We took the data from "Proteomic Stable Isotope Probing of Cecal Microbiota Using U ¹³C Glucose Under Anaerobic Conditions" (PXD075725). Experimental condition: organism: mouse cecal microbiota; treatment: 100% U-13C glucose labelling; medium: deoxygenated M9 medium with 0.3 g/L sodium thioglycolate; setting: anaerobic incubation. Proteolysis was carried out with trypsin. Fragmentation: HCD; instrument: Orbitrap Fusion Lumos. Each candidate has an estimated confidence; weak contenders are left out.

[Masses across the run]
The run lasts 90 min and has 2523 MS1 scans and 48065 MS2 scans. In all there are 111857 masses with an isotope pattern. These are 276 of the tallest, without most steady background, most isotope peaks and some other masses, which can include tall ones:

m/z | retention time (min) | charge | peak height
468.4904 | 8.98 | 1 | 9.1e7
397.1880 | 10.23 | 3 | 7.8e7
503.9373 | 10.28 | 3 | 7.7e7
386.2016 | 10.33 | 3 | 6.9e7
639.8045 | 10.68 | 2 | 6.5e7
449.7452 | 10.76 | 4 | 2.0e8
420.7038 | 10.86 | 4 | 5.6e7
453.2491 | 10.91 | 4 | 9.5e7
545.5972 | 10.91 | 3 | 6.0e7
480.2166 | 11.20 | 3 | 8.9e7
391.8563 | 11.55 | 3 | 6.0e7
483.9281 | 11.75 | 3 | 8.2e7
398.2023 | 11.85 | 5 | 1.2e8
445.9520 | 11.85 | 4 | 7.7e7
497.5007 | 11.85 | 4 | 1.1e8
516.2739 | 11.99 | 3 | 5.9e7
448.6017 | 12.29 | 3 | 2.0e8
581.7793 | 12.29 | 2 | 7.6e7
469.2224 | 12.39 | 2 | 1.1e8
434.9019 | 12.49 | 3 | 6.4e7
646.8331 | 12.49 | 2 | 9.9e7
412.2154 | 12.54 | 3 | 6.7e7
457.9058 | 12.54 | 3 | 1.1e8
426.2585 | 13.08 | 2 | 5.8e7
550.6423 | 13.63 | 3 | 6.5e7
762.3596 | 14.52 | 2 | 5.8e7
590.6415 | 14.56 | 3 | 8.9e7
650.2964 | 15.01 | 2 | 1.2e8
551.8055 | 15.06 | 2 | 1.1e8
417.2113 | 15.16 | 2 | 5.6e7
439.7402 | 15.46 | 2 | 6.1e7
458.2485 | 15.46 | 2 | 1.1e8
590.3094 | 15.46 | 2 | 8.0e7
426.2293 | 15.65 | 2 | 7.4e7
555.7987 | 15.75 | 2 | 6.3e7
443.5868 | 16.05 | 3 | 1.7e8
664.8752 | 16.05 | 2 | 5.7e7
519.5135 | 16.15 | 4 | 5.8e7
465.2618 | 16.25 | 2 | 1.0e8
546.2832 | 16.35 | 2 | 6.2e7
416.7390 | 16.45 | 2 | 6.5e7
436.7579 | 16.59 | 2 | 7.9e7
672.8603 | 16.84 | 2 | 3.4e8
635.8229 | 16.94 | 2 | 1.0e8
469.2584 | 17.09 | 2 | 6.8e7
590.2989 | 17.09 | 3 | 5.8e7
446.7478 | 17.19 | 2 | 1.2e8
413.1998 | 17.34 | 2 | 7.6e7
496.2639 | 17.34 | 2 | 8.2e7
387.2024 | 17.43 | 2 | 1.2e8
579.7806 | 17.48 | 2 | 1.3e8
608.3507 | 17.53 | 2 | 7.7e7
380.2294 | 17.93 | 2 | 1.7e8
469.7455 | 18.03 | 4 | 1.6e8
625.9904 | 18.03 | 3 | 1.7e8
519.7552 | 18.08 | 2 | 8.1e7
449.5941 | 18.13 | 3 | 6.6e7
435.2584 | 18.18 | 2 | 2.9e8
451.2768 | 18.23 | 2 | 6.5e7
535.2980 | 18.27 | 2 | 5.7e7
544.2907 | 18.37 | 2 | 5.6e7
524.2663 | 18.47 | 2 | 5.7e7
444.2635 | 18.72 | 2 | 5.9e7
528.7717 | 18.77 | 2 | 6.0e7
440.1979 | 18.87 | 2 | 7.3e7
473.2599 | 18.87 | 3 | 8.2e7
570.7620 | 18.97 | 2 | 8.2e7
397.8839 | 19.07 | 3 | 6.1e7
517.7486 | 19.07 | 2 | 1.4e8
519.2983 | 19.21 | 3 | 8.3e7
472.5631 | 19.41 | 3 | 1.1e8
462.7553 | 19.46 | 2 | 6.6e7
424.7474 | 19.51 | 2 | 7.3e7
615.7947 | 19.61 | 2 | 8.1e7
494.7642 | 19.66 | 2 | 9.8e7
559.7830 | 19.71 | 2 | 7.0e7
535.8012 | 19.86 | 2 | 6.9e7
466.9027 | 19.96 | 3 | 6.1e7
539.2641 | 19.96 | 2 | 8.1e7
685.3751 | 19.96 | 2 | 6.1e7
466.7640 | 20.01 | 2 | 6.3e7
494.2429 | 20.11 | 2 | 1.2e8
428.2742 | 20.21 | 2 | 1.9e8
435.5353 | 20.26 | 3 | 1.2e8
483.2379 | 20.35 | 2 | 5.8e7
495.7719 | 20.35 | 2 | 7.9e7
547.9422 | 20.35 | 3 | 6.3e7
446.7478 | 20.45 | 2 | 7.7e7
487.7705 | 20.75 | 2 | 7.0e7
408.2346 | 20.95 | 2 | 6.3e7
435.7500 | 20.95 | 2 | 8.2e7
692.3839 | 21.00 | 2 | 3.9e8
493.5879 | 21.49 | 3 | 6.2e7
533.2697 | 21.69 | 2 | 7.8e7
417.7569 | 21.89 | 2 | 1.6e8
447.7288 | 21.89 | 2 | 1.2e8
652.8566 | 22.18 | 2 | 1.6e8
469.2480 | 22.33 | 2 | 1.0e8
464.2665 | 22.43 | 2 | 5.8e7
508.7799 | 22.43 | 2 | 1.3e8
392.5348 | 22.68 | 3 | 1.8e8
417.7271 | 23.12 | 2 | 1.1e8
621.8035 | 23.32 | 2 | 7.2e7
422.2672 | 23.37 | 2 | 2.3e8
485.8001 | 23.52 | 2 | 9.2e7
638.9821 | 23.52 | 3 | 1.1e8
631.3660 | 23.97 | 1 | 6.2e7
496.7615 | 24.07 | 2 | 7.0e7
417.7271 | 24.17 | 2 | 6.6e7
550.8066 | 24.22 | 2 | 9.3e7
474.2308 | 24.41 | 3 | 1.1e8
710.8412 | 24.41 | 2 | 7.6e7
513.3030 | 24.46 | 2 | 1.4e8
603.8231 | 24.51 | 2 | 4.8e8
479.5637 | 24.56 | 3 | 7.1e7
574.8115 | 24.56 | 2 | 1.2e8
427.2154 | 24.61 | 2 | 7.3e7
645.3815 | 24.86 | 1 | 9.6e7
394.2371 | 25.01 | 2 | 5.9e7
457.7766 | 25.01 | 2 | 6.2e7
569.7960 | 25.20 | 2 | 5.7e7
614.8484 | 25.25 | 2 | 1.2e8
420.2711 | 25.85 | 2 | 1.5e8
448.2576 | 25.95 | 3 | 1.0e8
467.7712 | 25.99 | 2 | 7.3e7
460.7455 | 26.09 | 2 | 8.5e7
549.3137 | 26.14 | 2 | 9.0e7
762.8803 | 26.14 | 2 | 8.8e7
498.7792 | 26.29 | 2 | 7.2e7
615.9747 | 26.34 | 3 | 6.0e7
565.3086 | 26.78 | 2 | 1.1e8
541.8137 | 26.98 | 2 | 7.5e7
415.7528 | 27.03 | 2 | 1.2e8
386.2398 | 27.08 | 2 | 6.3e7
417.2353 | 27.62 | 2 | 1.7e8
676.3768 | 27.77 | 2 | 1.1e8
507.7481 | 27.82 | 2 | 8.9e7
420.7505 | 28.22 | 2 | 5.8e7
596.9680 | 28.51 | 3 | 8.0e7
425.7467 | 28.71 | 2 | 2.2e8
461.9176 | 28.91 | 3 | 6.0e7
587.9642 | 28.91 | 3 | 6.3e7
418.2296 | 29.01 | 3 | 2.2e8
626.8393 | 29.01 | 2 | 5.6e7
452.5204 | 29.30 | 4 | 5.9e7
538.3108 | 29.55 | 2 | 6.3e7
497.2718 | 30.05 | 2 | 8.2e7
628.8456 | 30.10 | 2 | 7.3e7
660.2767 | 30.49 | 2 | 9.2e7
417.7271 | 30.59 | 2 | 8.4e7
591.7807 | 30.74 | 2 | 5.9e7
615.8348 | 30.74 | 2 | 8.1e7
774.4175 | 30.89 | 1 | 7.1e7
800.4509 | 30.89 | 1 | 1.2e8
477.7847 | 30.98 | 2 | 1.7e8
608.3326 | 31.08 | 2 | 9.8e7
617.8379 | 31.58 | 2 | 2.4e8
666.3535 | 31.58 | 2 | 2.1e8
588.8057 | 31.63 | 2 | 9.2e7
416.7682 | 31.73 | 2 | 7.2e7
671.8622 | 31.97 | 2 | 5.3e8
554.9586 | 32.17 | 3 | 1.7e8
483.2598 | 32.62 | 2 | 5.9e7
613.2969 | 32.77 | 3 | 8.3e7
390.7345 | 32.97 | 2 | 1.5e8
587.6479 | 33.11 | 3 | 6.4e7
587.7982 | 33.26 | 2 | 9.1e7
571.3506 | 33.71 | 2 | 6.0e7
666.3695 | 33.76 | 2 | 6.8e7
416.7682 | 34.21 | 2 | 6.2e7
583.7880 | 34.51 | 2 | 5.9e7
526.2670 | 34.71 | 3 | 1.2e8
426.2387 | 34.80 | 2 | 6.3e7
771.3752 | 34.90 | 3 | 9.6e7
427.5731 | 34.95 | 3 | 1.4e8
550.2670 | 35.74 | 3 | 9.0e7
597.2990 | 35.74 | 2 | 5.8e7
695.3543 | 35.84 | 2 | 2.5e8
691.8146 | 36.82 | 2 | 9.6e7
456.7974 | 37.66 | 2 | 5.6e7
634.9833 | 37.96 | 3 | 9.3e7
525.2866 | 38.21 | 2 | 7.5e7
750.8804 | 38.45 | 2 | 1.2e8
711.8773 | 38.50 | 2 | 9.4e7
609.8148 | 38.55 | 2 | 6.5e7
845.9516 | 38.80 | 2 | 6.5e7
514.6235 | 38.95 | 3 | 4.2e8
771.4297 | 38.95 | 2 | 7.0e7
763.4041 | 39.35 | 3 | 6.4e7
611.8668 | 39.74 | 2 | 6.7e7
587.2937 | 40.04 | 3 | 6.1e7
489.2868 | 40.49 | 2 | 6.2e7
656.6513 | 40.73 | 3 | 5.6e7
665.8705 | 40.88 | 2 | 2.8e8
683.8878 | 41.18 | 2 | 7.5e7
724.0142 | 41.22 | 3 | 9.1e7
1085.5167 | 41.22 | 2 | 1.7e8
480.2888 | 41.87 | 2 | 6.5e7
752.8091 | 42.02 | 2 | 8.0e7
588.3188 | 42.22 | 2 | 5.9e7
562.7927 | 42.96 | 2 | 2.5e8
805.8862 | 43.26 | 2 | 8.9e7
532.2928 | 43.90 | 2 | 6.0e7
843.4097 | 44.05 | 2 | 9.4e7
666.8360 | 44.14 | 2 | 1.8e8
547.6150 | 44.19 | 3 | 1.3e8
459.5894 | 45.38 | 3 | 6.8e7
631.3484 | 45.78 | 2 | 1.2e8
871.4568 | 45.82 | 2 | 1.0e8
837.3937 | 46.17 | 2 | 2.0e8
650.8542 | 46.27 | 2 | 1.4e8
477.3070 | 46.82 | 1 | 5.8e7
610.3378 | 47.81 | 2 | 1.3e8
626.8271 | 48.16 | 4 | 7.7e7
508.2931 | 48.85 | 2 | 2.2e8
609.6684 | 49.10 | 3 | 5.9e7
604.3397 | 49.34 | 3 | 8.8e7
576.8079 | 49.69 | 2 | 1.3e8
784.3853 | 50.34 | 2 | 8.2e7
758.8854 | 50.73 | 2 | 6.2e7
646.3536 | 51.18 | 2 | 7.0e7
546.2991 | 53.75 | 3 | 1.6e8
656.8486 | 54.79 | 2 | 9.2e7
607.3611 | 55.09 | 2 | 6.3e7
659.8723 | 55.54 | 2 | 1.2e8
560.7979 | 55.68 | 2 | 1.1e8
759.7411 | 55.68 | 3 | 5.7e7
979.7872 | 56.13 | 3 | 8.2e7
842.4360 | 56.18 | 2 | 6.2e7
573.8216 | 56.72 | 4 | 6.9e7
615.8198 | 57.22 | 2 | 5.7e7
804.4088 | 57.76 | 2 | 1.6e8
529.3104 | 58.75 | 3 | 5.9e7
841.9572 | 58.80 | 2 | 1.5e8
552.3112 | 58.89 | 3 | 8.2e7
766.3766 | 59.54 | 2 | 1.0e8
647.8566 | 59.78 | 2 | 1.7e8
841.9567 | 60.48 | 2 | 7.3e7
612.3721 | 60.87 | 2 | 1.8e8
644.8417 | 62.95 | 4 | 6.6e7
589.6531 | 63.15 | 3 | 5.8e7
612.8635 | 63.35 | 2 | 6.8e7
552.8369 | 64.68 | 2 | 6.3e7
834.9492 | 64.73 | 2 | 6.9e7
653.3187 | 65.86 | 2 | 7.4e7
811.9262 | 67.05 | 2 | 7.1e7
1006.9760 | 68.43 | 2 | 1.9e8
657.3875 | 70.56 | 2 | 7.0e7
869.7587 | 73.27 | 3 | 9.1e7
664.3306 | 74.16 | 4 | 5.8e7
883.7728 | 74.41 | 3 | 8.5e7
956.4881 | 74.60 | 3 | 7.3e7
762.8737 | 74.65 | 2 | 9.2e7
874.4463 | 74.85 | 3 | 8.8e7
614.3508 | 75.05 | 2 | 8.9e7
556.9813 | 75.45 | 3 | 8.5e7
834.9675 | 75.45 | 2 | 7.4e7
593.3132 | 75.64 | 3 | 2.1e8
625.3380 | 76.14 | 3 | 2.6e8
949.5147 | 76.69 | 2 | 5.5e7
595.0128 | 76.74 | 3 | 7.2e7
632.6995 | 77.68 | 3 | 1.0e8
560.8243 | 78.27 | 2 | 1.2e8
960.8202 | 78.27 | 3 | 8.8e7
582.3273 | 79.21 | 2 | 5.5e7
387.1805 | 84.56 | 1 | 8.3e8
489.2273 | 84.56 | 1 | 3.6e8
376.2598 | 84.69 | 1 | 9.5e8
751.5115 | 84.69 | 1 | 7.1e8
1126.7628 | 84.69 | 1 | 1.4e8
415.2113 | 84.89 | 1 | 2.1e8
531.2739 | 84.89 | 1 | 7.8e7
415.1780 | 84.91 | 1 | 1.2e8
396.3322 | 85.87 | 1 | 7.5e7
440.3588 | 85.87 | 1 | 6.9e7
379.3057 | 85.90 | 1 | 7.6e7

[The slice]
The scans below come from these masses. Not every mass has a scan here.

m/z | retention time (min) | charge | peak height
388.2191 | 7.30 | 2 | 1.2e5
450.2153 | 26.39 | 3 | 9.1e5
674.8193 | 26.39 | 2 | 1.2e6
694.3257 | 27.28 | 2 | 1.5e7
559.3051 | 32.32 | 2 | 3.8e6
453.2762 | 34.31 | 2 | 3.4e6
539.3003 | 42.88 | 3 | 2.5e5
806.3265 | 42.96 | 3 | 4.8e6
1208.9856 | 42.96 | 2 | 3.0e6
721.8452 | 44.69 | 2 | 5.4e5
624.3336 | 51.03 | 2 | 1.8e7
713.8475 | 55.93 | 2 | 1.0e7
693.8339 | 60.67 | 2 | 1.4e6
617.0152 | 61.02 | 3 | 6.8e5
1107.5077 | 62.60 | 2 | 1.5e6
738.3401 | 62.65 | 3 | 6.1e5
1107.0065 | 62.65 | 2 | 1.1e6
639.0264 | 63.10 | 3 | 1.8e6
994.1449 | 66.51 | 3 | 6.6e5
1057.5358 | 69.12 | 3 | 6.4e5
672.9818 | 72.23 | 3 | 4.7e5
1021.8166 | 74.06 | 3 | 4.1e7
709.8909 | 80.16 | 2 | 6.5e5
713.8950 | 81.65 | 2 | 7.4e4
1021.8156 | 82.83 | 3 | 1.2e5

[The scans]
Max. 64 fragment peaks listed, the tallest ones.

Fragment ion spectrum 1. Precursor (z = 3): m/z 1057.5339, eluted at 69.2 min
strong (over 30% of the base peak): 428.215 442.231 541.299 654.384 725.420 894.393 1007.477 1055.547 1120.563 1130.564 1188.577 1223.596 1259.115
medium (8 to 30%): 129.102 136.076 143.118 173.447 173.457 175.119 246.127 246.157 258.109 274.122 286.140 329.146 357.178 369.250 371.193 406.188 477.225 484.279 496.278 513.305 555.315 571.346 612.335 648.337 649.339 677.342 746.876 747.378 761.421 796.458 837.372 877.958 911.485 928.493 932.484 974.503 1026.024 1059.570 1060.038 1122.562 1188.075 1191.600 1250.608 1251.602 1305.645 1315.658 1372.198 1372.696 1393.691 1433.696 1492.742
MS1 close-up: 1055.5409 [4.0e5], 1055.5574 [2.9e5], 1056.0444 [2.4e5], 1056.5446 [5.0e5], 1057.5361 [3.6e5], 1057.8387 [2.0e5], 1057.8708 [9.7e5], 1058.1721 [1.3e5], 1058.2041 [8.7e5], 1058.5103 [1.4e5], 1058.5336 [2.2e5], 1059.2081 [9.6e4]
Likeliest peptide: not identified

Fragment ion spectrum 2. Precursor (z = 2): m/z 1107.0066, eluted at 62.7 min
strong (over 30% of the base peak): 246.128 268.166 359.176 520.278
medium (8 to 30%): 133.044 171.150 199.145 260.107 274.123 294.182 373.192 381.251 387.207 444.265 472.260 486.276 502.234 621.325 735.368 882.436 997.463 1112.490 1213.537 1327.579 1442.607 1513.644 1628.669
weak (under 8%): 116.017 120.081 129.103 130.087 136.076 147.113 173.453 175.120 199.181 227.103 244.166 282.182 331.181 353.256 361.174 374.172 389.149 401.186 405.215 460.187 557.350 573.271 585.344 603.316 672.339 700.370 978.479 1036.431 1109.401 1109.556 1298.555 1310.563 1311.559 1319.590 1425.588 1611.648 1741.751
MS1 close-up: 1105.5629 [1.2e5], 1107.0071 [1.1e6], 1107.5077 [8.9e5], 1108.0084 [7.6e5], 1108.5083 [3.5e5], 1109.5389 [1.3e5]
Likeliest peptide: VVC[+57.0215]IIDADNTDDFNTPEFK
Certainty: 0.99
Assigned peaks: imm F (120.081); y1-H2O (129.103); y1-NH3 (130.087); imm C(cam) (133.044); y1 (147.113); a2 (171.150); b2 (199.145); internal PE (227.103); internal C[+57.0215]I-CO (246.128); internal VC[+57.0215] (260.107); internal C[+57.0215]I (274.123); y2 (294.182); a3 (331.181); b3 (359.176); internal VC[+57.0215]I (373.192); internal PEF (374.172); internal C[+57.0215]II (387.207); y3-H2O (405.215); a4 (444.265); b4 (472.260); internal VC[+57.0215]II (486.276); internal C[+57.0215]IID (502.234); y4 (520.278); a5 (557.350); b5 (585.344); y5-H2O (603.316); y5 (621.325); b6 (700.370); y6 (735.368); y7 (882.436); y8 (997.463); y9 (1112.490); y10 (1213.537); y11-NH3 (1310.563); y11-NH3 isotope (1311.559); y11 (1327.579); y12-NH3 (1425.588); y12 (1442.607); y13 (1513.644); y14-NH3 (1611.648); y14 (1628.669); y15 (1741.751)

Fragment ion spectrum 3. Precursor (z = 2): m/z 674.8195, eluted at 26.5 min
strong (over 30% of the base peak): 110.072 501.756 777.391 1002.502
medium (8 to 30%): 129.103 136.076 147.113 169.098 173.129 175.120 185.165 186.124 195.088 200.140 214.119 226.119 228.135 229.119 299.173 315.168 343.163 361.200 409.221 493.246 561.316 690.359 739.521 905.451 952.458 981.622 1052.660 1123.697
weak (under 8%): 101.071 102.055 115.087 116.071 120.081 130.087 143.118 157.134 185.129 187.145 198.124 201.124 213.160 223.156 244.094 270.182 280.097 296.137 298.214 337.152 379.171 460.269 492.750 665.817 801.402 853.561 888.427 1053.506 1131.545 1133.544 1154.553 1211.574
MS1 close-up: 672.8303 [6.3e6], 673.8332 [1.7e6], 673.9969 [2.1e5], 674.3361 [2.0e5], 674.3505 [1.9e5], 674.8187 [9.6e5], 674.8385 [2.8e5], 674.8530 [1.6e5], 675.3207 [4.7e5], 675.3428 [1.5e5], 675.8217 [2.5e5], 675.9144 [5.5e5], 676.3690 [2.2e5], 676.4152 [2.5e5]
Likeliest peptide: HGTTPSIMDYAR
Certainty: 0.99
Assigned peaks: imm H (110.072); imm Y (136.076); y1 (175.120); b2 (195.088); b3 (296.137); b4-H2O (379.171); y3 (409.221); precursor-H2O++ (665.817); y8 (952.458); y9 (1053.506); y10 (1154.553); y11 (1211.574)

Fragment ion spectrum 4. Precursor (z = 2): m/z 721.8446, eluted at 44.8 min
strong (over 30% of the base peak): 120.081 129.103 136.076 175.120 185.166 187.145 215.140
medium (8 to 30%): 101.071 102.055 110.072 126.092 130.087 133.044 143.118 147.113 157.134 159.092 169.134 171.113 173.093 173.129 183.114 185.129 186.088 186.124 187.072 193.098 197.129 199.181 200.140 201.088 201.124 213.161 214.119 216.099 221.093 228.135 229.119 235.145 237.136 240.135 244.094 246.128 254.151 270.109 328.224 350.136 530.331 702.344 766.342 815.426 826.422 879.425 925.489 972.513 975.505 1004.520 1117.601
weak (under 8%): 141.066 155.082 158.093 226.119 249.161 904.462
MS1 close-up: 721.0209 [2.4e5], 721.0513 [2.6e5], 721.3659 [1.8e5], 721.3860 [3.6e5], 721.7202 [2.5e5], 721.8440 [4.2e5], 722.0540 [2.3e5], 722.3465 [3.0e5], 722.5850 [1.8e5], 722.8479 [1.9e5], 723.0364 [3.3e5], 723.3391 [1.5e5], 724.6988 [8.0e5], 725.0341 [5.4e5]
Likeliest peptide: YGETLLEDSM[+15.9949]IR
Certainty: 0.90
Assigned peaks: imm E (102.055); imm Y (136.076); y1-NH3 (158.093); y1 (175.120); a2 (193.098); b2 (221.093); b3 (350.136); y6-CH4SO (702.344); y6 (766.342); y7-CH4SO (815.426); y7 (879.425)

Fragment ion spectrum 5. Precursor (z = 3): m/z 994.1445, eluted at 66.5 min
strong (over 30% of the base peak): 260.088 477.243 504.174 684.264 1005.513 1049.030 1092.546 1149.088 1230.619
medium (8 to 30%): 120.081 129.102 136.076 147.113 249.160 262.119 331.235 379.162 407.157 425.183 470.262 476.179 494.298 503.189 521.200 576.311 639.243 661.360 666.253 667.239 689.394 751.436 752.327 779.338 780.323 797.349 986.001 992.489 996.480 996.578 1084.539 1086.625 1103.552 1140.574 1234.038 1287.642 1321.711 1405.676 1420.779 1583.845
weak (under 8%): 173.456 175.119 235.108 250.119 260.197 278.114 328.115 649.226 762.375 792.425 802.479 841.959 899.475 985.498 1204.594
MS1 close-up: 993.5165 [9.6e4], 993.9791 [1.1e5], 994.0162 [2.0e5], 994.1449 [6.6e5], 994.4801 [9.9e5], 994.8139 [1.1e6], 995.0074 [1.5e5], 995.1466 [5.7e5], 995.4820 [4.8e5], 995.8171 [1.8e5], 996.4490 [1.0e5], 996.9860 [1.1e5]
Likeliest peptide: SGDFNYLSSPDDVYVSQNQIKEYALK
Certainty: 0.99
Assigned peaks: imm F (120.081); y1-H2O (129.102); imm Y (136.076); y1 (147.113); internal YA (235.108); internal NY-CO (250.119); b3 (260.088); y2 (260.197); internal FN (262.119); internal NY (278.114); internal PDD (328.115); y3 (331.235); a4 (379.162); b4 (407.157); internal FNY (425.183); y4 (494.298); b5-H2O (503.189); b5-NH3 (504.174); b5 (521.200); y11++ (661.360); b6-H2O (666.253); b6-NH3 (667.239); b6 (684.264); y6 (751.436); b7-H2O (779.338); b7-NH3 (780.323); y13++ (792.425); b7 (797.349); y14++ (841.959); y15++ (899.475); y17++ (1005.513); y18++ (1049.030); y19++ (1092.546); y20-NH3++ (1140.574); y20++ (1149.088); y21++ (1230.619); y22++ (1287.642); y11 (1321.711); y12 (1420.779); y13 (1583.845)

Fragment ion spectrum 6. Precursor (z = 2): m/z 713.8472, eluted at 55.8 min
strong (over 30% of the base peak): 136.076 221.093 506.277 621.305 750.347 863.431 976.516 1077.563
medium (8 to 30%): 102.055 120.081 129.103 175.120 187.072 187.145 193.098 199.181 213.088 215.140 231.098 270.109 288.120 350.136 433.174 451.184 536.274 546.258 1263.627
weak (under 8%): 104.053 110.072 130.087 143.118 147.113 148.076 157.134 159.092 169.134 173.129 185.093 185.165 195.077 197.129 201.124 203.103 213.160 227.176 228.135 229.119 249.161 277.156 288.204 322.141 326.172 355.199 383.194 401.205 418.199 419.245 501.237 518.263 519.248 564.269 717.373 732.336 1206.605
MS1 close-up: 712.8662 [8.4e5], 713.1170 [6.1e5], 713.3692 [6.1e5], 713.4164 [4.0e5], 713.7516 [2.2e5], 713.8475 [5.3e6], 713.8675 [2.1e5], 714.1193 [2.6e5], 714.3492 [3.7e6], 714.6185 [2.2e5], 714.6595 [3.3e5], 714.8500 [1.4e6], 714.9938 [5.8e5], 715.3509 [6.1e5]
Compared with scan 4, this peptide measures about 15.99 Da lighter. Recurring here: scan 4's b2, b3 and y1. Moved by the same mass: scan 4's y6 to 750.347, y7 to 863.431.
Likeliest peptide: YGETLLEDSMIR
Certainty: 0.99
Assigned peaks: imm E (102.055); imm M (104.053); imm Y (136.076); y1 (175.120); internal GE (187.072); internal TL-CO (187.145); a2 (193.098); internal TL-H2O (197.129); internal LL-CO (199.181); internal ET-CO (203.103); internal ET-H2O (213.088); internal TL (215.140); b2 (221.093); internal LL (227.176); internal ET (231.098); internal GET-H2O (270.109); internal GET (288.120); y2 (288.204); a3 (322.141); b3 (350.136); internal GETL (401.205); y3 (419.245); b4-H2O (433.174); b4 (451.184); y4 (506.277); a5 (536.274); b5-H2O (546.258); b5 (564.269); y5 (621.305); y6-H2O (732.336); y6 (750.347); y7 (863.431); y8 (976.516); y9 (1077.563); y10 (1206.605); y11 (1263.627)

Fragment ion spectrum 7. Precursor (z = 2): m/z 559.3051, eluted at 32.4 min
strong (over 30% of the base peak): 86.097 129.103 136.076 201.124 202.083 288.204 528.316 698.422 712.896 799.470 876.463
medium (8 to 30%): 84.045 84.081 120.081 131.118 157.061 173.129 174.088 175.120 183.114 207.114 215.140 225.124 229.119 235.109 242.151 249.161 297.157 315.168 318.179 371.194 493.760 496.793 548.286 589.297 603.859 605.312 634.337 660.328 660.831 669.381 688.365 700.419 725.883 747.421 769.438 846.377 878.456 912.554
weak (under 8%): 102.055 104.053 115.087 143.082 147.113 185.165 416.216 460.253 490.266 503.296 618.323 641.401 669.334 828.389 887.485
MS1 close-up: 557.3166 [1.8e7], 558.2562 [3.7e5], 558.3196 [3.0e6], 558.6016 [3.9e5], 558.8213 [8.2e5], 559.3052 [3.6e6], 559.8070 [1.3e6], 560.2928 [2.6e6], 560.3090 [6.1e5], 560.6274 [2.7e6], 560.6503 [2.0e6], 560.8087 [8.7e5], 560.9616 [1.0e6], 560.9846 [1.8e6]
Likeliest peptide: IQEIMNTLR
Certainty: 0.99
Assigned peaks: imm E-H2O (84.045); imm L/I (86.097); imm E (102.055); imm M (104.053); y1 (175.120); b2-NH3 (225.124); b2 (242.151); y2 (288.204); b3 (371.194); y8-H2O++ (493.760); y4 (503.296); y5 (634.337); y6 (747.421); y7 (876.463)

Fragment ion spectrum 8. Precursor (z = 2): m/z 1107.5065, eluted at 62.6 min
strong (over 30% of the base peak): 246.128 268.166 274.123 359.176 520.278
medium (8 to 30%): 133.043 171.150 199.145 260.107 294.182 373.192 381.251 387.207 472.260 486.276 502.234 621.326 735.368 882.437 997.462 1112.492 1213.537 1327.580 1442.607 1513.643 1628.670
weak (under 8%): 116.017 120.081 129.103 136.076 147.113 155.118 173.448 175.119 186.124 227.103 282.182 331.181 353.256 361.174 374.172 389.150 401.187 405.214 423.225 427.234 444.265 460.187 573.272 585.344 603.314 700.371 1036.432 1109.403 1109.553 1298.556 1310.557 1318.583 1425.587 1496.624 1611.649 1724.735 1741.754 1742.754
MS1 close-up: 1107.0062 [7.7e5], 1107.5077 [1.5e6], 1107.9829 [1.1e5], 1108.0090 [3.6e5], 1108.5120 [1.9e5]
Likeliest peptide: VVC[+57.0215]IIDADNTDDFNTPEFK as its M+1 isotope
Certainty: 0.99
Assigned peaks: imm F (120.081); y1-H2O (129.103); imm C(cam) (133.043); y1 (147.113); a2 (171.150); b2 (199.145); internal PE (227.103); internal C[+57.0215]I-CO (246.128); internal VC[+57.0215] (260.107); internal C[+57.0215]I (274.123); y2 (294.182); a3 (331.181); b3 (359.176); internal VC[+57.0215]I (373.192); internal PEF (374.172); internal C[+57.0215]II (387.207); y3-H2O (405.214); y3 (423.225); a4 (444.265); b4 (472.260); internal VC[+57.0215]II (486.276); internal C[+57.0215]IID (502.234); y4 (520.278); b5 (585.344); y5-H2O (603.314); y5 (621.326); b6 (700.371); y6 (735.368); y7 (882.437); y8 (997.462); y9 (1112.492); y10 (1213.537); y11-NH3 (1310.557); y11 (1327.580); y12-NH3 (1425.587); y12 (1442.607); y13-NH3 (1496.624); y13 (1513.643); y14-NH3 (1611.649); y14 (1628.670); y15-NH3 (1724.735); y15 (1741.754); y15 isotope (1742.754)

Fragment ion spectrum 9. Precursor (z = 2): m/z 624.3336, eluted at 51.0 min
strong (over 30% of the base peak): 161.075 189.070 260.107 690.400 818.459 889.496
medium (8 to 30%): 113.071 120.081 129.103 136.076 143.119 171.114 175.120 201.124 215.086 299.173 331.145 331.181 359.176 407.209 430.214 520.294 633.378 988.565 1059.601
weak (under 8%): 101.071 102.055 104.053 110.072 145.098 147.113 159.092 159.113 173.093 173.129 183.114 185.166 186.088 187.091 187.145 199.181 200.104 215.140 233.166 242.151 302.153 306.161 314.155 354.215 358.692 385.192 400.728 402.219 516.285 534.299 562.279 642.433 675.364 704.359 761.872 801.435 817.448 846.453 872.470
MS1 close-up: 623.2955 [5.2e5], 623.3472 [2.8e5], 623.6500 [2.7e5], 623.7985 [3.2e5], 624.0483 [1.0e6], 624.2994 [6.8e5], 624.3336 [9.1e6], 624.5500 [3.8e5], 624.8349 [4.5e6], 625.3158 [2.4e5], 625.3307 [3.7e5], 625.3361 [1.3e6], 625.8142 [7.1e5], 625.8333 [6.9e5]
Likeliest peptide: GMAVAQGILTMR
Certainty: 0.99
Assigned peaks: imm Q (101.071); imm M (104.053); internal AV-CO (143.119); a2 (161.075); internal AV (171.114); y1 (175.120); internal QG (186.088); internal LT-CO (187.145); b2 (189.070); internal AQ (200.104); internal LT (215.140); internal AVA (242.151); b3 (260.107); internal VAQ (299.173); internal MAV (302.153); y2 (306.161); a4 (331.181); b4 (359.176); y7-H2O++ (400.728); a5 (402.219); y3 (407.209); b5 (430.214); y4 (520.294); y5 (633.378); y6 (690.400); y7-NH3 (801.435); y7 (818.459); y8-NH3 (872.470); y8 (889.496); y9 (988.565); y10 (1059.601)

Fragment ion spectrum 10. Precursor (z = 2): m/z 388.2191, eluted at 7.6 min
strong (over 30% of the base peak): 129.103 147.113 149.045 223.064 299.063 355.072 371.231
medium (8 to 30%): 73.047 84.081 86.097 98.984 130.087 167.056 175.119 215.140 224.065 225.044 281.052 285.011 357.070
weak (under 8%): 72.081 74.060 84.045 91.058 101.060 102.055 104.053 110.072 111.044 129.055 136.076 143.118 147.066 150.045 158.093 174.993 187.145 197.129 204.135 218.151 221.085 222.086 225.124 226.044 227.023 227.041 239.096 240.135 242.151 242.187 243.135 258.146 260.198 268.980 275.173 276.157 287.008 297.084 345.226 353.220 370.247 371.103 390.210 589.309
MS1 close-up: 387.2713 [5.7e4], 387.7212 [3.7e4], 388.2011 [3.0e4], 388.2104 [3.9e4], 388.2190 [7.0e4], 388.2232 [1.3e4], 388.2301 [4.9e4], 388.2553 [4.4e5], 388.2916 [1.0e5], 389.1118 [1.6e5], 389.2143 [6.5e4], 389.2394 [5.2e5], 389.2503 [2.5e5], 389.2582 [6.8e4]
Likeliest peptide: unidentified

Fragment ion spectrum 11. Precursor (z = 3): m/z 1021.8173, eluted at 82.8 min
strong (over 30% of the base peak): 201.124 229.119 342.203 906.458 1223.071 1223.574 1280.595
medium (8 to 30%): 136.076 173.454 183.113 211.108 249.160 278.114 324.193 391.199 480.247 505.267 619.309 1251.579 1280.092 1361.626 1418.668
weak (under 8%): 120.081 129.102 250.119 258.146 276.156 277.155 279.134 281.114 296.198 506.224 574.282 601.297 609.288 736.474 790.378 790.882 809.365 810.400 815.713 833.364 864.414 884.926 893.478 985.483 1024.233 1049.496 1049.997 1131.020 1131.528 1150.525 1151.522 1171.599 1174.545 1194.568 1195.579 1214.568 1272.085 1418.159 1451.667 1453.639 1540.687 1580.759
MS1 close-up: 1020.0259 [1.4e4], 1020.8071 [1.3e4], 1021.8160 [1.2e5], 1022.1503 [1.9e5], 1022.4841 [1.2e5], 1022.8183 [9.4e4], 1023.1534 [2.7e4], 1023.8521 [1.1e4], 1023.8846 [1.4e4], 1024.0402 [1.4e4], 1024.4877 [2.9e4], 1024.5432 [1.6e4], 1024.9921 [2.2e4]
Likeliest peptide: EVIYNPSYEELFKAETEDPSLEGFEK
Certainty: 0.99
Assigned peaks: imm F (120.081); y1-H2O (129.102); imm Y (136.076); a2 (201.124); b2-H2O (211.108); b2 (229.119); internal IY-CO (249.160); internal YN-CO (250.119); y2-H2O (258.146); y2 (276.156); internal IY (277.155); internal YN (278.114); b3-H2O (324.193); b3 (342.203); internal IYN (391.199); y4 (480.247); b4 (505.267); b5-H2O (601.297); y5 (609.288); b5 (619.309); y14++ (790.378); y14++ isotope (790.882); y8 (906.458); y18++ (1049.496); y18++ isotope (1049.997); y19++ (1131.020); y19++ isotope (1131.528); y10 (1150.525); y10 isotope (1151.522); y20++ (1174.545); y21-NH3++ (1214.568); y21++ (1223.071); y21++ isotope (1223.574); y11 (1251.579); y22++ (1280.092); y22++ isotope (1280.595); y23++ (1361.626); y24++ (1418.159); y24++ isotope (1418.668); y13 (1451.667)

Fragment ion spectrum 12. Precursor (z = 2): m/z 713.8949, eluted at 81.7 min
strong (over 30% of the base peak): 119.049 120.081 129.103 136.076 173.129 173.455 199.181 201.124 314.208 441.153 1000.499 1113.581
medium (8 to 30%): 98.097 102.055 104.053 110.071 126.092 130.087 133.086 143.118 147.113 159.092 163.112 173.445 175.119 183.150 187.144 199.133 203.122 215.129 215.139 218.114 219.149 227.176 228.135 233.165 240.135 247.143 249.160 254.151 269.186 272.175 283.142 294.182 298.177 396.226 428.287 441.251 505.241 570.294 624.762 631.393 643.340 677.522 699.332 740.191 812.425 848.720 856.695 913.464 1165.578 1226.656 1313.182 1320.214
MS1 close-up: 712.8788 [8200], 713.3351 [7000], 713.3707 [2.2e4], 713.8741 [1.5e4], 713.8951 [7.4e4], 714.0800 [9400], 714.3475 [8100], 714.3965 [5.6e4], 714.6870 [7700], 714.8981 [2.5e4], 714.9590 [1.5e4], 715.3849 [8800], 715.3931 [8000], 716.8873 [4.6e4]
Likeliest peptide: SLLISTIEEFFK
Certainty: 0.99
Assigned peaks: imm E (102.055); imm F (120.081); y1-H2O (129.103); y1-NH3 (130.087); y1 (147.113); a2 (173.129); internal TI-CO (187.144); internal LL-CO (199.181); b2 (201.124); internal TI (215.139); internal LL (227.176); y2 (294.182); b3 (314.208); y3 (441.251); y4 (570.294); y5 (699.332); y6 (812.425); y7 (913.464); y8 (1000.499); y9 (1113.581); y10 (1226.656)

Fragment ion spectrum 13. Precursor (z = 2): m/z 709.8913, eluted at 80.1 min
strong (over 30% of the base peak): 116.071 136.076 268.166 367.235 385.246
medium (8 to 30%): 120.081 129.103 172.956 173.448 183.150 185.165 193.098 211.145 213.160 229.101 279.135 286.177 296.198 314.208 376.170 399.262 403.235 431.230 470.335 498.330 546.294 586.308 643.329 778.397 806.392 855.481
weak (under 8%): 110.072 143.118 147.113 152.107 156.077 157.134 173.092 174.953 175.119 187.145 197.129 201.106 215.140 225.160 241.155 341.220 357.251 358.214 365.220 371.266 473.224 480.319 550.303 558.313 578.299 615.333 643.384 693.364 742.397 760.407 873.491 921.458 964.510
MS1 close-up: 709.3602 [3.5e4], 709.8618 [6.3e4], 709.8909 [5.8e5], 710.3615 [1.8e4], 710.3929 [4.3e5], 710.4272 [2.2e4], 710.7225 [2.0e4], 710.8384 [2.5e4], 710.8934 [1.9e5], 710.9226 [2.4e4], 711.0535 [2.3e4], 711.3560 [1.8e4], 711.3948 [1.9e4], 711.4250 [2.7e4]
Likeliest peptide: VLTAIPMFPIGYP
Certainty: 0.99
Assigned peaks: y1 (116.071); imm F (120.081); imm Y (136.076); internal TA (173.092); internal IP-CO (183.150); a2 (185.165); internal LT-CO (187.145); internal LT-H2O (197.129); internal PM-CO (201.106); internal IP (211.145); b2 (213.160); internal LT (215.140); internal PM (229.101); internal PIG (268.166); y2 (279.135); internal LTA (286.177); b3-H2O (296.198); b3 (314.208); a4 (357.251); internal FPI (358.214); b4-H2O (367.235); internal PMF (376.170); b4 (385.246); internal LTAI (399.262); y4-H2O (431.230); a5 (470.335); internal PMFP (473.224); b5-H2O (480.319); b5 (498.330); y5 (546.294); internal PMFPI (586.308); internal PMFPIG (643.329); y6 (693.364); b8-H2O (855.481); b8 (873.491); y8 (921.458)

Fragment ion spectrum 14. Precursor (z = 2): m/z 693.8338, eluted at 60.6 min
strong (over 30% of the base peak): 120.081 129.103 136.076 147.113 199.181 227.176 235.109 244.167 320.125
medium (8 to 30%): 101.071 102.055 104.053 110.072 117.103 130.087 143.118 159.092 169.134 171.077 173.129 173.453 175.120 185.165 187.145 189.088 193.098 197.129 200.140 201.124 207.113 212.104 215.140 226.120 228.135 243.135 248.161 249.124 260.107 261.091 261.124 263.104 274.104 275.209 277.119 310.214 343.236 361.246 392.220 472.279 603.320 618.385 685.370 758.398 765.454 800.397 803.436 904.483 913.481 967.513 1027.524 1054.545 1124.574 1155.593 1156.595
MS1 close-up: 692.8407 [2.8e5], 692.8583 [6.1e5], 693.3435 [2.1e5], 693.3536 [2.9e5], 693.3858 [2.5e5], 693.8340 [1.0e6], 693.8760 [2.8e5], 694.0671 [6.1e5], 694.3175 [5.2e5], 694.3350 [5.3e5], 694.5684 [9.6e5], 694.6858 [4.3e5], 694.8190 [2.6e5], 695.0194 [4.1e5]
Likeliest peptide: DFGYTSIMEVPK
Certainty: 0.99
Assigned peaks: imm E (102.055); imm M (104.053); imm F (120.081); y1-H2O (129.103); y1-NH3 (130.087); imm Y (136.076); y1 (147.113); a2 (235.109); y2 (244.167); b2 (263.104); b3 (320.125); y3 (343.236); y4 (472.279); y5 (603.320); y7 (803.436); y8 (904.483); y10 (1124.574)

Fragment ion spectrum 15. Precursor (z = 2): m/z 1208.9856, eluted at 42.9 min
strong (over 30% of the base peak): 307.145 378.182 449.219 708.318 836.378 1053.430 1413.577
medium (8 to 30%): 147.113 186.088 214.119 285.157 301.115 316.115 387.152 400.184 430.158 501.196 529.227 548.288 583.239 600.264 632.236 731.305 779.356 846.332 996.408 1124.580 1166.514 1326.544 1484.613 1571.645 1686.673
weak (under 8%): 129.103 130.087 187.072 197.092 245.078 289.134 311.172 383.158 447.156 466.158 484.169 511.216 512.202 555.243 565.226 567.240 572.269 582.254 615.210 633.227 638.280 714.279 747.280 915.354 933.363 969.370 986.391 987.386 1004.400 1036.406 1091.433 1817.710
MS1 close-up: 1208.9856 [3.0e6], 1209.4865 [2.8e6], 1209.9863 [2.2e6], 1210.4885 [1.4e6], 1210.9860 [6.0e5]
Likeliest peptide: VNADEAMDSASC[+57.0215]IGC[+57.0215]GAC[+57.0215]VAAC[+57.0215]K
Certainty: 0.98
Assigned peaks: y1-H2O (129.103); y1-NH3 (130.087); y1 (147.113); internal NA (186.088); internal AD (187.072); b2-NH3 (197.092); b2 (214.119); internal DE (245.078); b3 (285.157); y2-H2O (289.134); internal NAD (301.115); y2 (307.145); internal ADE (316.115); y3 (378.182); b4-NH3 (383.158); internal ADEA (387.152); b4 (400.184); internal NADE (430.158); internal DEAM (447.156); y4 (449.219); b5-H2O (511.216); b5-NH3 (512.202); b5 (529.227); y5 (548.288); a6 (572.269); b6-H2O (582.254); b6-NH3 (583.239); b6 (600.264); y6 (708.318); b7-NH3 (714.279); b7 (731.305); y7 (779.356); y8 (836.378); b8 (846.332); b9-H2O (915.354); b9 (933.363); b10-H2O (986.391); b10-H2O isotope (987.386); y9 (996.408); b10 (1004.400); y10-NH3 (1036.406); y10 (1053.430); b11 (1091.433); y11 (1166.514); y12 (1326.544); y13 (1413.577); y14 (1484.613); y15 (1571.645); y16 (1686.673); y17 (1817.710)

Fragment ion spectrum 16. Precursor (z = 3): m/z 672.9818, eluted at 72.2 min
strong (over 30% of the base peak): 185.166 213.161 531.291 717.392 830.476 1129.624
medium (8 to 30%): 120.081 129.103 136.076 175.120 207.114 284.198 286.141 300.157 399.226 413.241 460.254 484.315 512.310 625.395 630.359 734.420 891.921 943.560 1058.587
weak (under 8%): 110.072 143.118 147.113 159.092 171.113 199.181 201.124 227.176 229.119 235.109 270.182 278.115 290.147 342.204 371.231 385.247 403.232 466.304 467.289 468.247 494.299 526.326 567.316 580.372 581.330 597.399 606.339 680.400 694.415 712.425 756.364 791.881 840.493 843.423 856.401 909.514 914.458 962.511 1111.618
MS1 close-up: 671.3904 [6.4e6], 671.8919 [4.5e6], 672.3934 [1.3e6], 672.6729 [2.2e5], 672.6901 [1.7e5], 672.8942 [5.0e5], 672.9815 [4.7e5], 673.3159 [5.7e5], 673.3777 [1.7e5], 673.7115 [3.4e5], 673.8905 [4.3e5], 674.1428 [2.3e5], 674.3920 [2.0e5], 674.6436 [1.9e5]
Likeliest peptide: not identified

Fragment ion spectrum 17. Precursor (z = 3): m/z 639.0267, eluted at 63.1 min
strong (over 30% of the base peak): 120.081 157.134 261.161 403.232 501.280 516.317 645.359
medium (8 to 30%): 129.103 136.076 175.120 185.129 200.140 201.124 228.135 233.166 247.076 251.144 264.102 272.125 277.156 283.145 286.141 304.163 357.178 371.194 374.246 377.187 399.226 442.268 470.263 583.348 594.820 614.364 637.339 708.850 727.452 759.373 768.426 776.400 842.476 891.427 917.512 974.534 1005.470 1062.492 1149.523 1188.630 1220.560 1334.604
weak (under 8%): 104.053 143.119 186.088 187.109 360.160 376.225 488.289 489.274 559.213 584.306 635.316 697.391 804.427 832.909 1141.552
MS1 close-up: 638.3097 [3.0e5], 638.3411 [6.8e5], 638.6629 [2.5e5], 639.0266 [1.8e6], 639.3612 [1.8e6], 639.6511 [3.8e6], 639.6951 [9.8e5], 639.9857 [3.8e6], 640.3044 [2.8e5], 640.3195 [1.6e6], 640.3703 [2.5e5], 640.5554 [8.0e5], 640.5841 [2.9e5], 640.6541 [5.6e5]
Likeliest peptide: VSAGVKDFIGVDIIPTGAR
Certainty: 0.99
Assigned peaks: imm F (120.081); y1 (175.120); b2 (187.109); internal AGV (228.135); y5++ (251.144); internal GVD (272.125); y5 (501.280); b12++ (594.820); y6 (614.364); y7 (727.452); b8 (804.427); y8 (842.476); b9 (917.512); b10 (974.534); b12 (1188.630)
Probable co-eluting peptide: AIADVINASGNDMELVER [z=3] - b2 (185.129); y2 (304.163); b4 (371.194); y3 (403.232); b5 (470.263); y4 (516.317); b6 (583.348); y5 (645.359); b7 (697.391); b8 (768.426); y6 (776.400); y7 (891.427); y8 (1005.470); y9 (1062.492); b12 (1141.552); y10 (1149.523); y11 (1220.560); y12 (1334.604)

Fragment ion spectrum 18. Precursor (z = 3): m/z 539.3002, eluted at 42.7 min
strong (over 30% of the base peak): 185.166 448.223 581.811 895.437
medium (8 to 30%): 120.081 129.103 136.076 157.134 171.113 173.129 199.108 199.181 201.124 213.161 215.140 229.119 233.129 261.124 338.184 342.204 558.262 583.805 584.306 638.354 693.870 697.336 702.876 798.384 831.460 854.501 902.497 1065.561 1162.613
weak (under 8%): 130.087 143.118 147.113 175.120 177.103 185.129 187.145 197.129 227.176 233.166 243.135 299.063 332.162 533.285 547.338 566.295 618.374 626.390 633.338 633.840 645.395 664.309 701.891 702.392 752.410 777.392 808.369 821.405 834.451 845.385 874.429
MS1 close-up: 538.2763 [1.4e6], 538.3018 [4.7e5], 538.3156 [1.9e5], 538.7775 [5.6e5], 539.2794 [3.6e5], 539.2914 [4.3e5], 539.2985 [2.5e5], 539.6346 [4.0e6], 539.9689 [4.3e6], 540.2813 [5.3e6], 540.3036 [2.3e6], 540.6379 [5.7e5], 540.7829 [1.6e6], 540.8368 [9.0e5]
Likeliest peptide: no confident match
Seems to contain ions of: IVELPYAGELKAGEK [z=3] - y1 (147.113); b2 (213.161); b3 (342.204); y6 (645.395); y8 (831.460); y9 (902.497); y10 (1065.561); y11 (1162.613)

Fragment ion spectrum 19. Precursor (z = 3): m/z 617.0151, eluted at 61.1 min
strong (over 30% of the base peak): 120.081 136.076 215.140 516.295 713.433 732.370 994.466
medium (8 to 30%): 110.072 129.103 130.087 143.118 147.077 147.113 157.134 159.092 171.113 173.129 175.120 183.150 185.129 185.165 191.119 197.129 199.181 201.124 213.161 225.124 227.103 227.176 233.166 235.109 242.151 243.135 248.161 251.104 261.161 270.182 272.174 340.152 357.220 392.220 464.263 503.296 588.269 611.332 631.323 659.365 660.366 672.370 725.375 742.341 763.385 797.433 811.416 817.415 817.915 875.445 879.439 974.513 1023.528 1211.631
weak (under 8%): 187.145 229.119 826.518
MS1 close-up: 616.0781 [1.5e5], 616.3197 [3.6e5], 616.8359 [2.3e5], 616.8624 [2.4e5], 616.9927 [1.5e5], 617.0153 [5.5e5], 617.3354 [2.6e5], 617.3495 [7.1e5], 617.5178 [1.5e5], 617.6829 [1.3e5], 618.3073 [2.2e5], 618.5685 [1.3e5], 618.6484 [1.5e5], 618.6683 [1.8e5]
Likeliest peptide: FAIHTLNPELPIASAVR
Certainty: 0.80
Assigned peaks: imm H (110.072); imm F (120.081); y1 (175.120); a2 (191.119); y7++ (357.220); y5 (503.296); y7 (713.433); b7 (797.433); y8 (826.518); b9 (1023.528)

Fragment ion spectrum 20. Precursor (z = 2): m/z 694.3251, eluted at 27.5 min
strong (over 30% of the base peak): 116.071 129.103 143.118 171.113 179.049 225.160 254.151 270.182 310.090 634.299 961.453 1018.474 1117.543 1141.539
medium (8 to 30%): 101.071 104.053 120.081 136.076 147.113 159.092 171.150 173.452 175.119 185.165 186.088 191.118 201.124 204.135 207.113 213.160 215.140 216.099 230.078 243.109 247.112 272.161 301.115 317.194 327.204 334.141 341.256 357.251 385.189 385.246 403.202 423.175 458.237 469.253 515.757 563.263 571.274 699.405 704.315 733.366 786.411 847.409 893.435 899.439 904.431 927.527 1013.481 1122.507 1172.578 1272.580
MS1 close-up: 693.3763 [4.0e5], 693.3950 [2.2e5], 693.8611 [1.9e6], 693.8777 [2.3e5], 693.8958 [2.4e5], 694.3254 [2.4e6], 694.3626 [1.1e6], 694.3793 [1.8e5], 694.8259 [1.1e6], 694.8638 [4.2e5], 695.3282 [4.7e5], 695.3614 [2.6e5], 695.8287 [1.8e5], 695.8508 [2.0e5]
Likeliest peptide: SGAPRPGFEGGQMP
Certainty: 0.85
Assigned peaks: imm Q (101.071); imm M (104.053); y1 (116.071); imm F (120.081); b3 (216.099); y2 (247.112); b5 (469.253); b12++ (571.274); b9 (899.439); b11 (1013.481); b12 (1141.539); b13 (1272.580)

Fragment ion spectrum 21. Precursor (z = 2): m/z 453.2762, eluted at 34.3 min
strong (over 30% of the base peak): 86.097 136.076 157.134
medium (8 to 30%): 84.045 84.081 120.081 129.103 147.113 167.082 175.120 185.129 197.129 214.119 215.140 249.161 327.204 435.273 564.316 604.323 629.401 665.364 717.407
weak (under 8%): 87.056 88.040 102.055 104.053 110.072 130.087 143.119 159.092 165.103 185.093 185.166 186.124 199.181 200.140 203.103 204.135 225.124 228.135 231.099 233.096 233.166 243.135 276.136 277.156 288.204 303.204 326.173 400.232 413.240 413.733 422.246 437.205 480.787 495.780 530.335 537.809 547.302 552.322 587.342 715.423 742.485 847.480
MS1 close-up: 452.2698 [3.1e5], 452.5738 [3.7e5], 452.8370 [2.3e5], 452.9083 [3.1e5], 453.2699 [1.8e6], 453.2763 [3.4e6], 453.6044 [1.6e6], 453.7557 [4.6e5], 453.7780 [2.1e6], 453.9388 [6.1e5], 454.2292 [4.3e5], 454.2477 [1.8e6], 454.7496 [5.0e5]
Likeliest peptide: YLVNIVGK
Certainty: 0.99
Assigned peaks: imm K-NH3 (84.081); imm L/I (86.097); imm N (87.056); y1-H2O (129.103); y1-NH3 (130.087); imm Y (136.076); y1 (147.113); y2-H2O (186.124); internal NI-CO (200.140); y2 (204.135); internal VN (214.119); internal NI (228.135); a2 (249.161); b2 (277.156); y3 (303.204); internal LVN (327.204); y5 (530.335); y6 (629.401); y7 (742.485)

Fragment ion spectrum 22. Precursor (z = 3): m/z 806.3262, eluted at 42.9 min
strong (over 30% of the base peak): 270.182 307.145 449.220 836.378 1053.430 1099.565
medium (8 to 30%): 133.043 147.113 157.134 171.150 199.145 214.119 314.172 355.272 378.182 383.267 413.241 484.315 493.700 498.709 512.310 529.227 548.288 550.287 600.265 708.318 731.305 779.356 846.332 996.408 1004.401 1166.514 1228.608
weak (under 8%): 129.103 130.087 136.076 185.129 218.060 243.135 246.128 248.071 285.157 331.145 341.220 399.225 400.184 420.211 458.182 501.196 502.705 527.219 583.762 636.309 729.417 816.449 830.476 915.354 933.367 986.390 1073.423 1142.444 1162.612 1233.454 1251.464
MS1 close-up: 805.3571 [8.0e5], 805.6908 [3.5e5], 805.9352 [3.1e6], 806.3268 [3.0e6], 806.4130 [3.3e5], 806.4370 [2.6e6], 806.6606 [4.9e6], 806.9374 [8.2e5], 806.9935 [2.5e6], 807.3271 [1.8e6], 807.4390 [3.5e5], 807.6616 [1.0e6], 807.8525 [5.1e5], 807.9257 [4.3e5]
Same neutral mass as scan 15, in a different charge state and at about the same time. Recurring here: that scan's y4, y5, y6, y7, y8, y9, y10 and y11.
Likeliest peptide: VNADEAMDSASC[+57.0215]IGC[+57.0215]GAC[+57.0215]VAAC[+57.0215]K
Certainty: 0.99
Assigned peaks: y1-H2O (129.103); y1-NH3 (130.087); imm C(cam) (133.043); y1 (147.113); b2 (214.119); internal GC[+57.0215] (218.060); internal SC[+57.0215] (248.071); b3 (285.157); y2 (307.145); internal C[+57.0215]IG (331.145); y3 (378.182); b4 (400.184); y4 (449.220); y9++ (498.709); y10++ (527.219); b5 (529.227); y5 (548.288); y11++ (583.762); b6 (600.265); y6 (708.318); b7 (731.305); y7 (779.356); y8 (836.378); b8 (846.332); b9-H2O (915.354); b9 (933.367); b10-H2O (986.390); y9 (996.408); b10 (1004.401); y10 (1053.430); b11-H2O (1073.423); y11 (1166.514); b12-H2O (1233.454); b12 (1251.464)

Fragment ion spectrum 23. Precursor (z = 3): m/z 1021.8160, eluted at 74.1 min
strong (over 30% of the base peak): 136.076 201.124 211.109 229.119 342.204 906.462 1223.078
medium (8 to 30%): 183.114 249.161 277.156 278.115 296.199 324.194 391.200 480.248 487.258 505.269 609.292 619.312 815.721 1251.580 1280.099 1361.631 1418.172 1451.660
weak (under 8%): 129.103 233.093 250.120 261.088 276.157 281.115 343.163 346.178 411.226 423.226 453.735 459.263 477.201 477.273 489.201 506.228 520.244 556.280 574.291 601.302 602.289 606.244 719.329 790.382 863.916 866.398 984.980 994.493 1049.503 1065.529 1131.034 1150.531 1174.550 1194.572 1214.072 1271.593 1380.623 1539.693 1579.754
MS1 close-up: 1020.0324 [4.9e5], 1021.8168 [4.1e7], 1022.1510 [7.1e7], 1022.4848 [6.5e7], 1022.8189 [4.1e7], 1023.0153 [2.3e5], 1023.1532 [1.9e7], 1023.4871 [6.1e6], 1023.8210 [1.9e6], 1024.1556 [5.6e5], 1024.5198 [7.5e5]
The same precursor as scan 11, but 9 min earlier. Recurring here: scan 11's y14++, y18++, y19++, y20++, y21++, y22++, y23++ and y24++.
Likeliest peptide: EVIYNPSYEELFKAETEDPSLEGFEK
Certainty: 0.99
Assigned peaks: y1-H2O (129.103); imm Y (136.076); a2 (201.124); b2-H2O (211.109); b2 (229.119); internal IY-CO (249.161); internal YN-CO (250.120); y2 (276.157); internal IY (277.156); internal YN (278.115); b3-H2O (324.194); b3 (342.204); internal IYN (391.200); y3 (423.226); y8++ (453.735); internal PSYE (477.201); a4 (477.273); y4 (480.248); b4-H2O (487.258); b4 (505.269); b5-H2O (601.302); b5-NH3 (602.289); internal PSYEE (606.244); y5 (609.292); b5 (619.312); internal PSYEEL (719.329); y14++ (790.382); y15++ (863.916); y8 (906.462); y17++ (984.980); y18++ (1049.503); y19++ (1131.034); y10 (1150.531); y20++ (1174.550); y21-H2O++ (1214.072); y21++ (1223.078); y11 (1251.580); y22-NH3++ (1271.593); y22++ (1280.099); y23++ (1361.631); y12 (1380.623); y24++ (1418.172); y13 (1451.660); y14 (1579.754)

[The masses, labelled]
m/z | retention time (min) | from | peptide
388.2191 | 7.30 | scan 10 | not assigned
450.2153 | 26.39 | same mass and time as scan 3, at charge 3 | HGTTPSIMDYAR
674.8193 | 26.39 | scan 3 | HGTTPSIMDYAR
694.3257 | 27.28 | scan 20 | SGAPRPGFEGGQMP
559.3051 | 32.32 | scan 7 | IQEIMNTLR
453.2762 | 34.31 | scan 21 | YLVNIVGK
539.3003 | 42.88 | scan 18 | not assigned
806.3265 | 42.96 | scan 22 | VNADEAMDSASC[+57.0215]IGC[+57.0215]GAC[+57.0215]VAAC[+57.0215]K
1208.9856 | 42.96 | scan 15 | VNADEAMDSASC[+57.0215]IGC[+57.0215]GAC[+57.0215]VAAC[+57.0215]K
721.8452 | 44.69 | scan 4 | YGETLLEDSM[+15.9949]IR
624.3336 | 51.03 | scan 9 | GMAVAQGILTMR
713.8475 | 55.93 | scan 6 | YGETLLEDSMIR
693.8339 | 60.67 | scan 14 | DFGYTSIMEVPK
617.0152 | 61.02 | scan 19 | FAIHTLNPELPIASAVR (uncertain)
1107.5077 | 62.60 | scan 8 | VVC[+57.0215]IIDADNTDDFNTPEFK as its M+1 isotope
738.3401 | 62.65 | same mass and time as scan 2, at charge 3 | VVC[+57.0215]IIDADNTDDFNTPEFK
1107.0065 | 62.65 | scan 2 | VVC[+57.0215]IIDADNTDDFNTPEFK
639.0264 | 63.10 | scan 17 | VSAGVKDFIGVDIIPTGAR
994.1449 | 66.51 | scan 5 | SGDFNYLSSPDDVYVSQNQIKEYALK
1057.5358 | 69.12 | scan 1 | not assigned
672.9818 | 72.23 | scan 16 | not assigned
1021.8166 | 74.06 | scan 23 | EVIYNPSYEELFKAETEDPSLEGFEK
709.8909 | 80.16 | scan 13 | VLTAIPMFPIGYP
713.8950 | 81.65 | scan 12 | SLLISTIEEFFK
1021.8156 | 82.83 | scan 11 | EVIYNPSYEELFKAETEDPSLEGFEK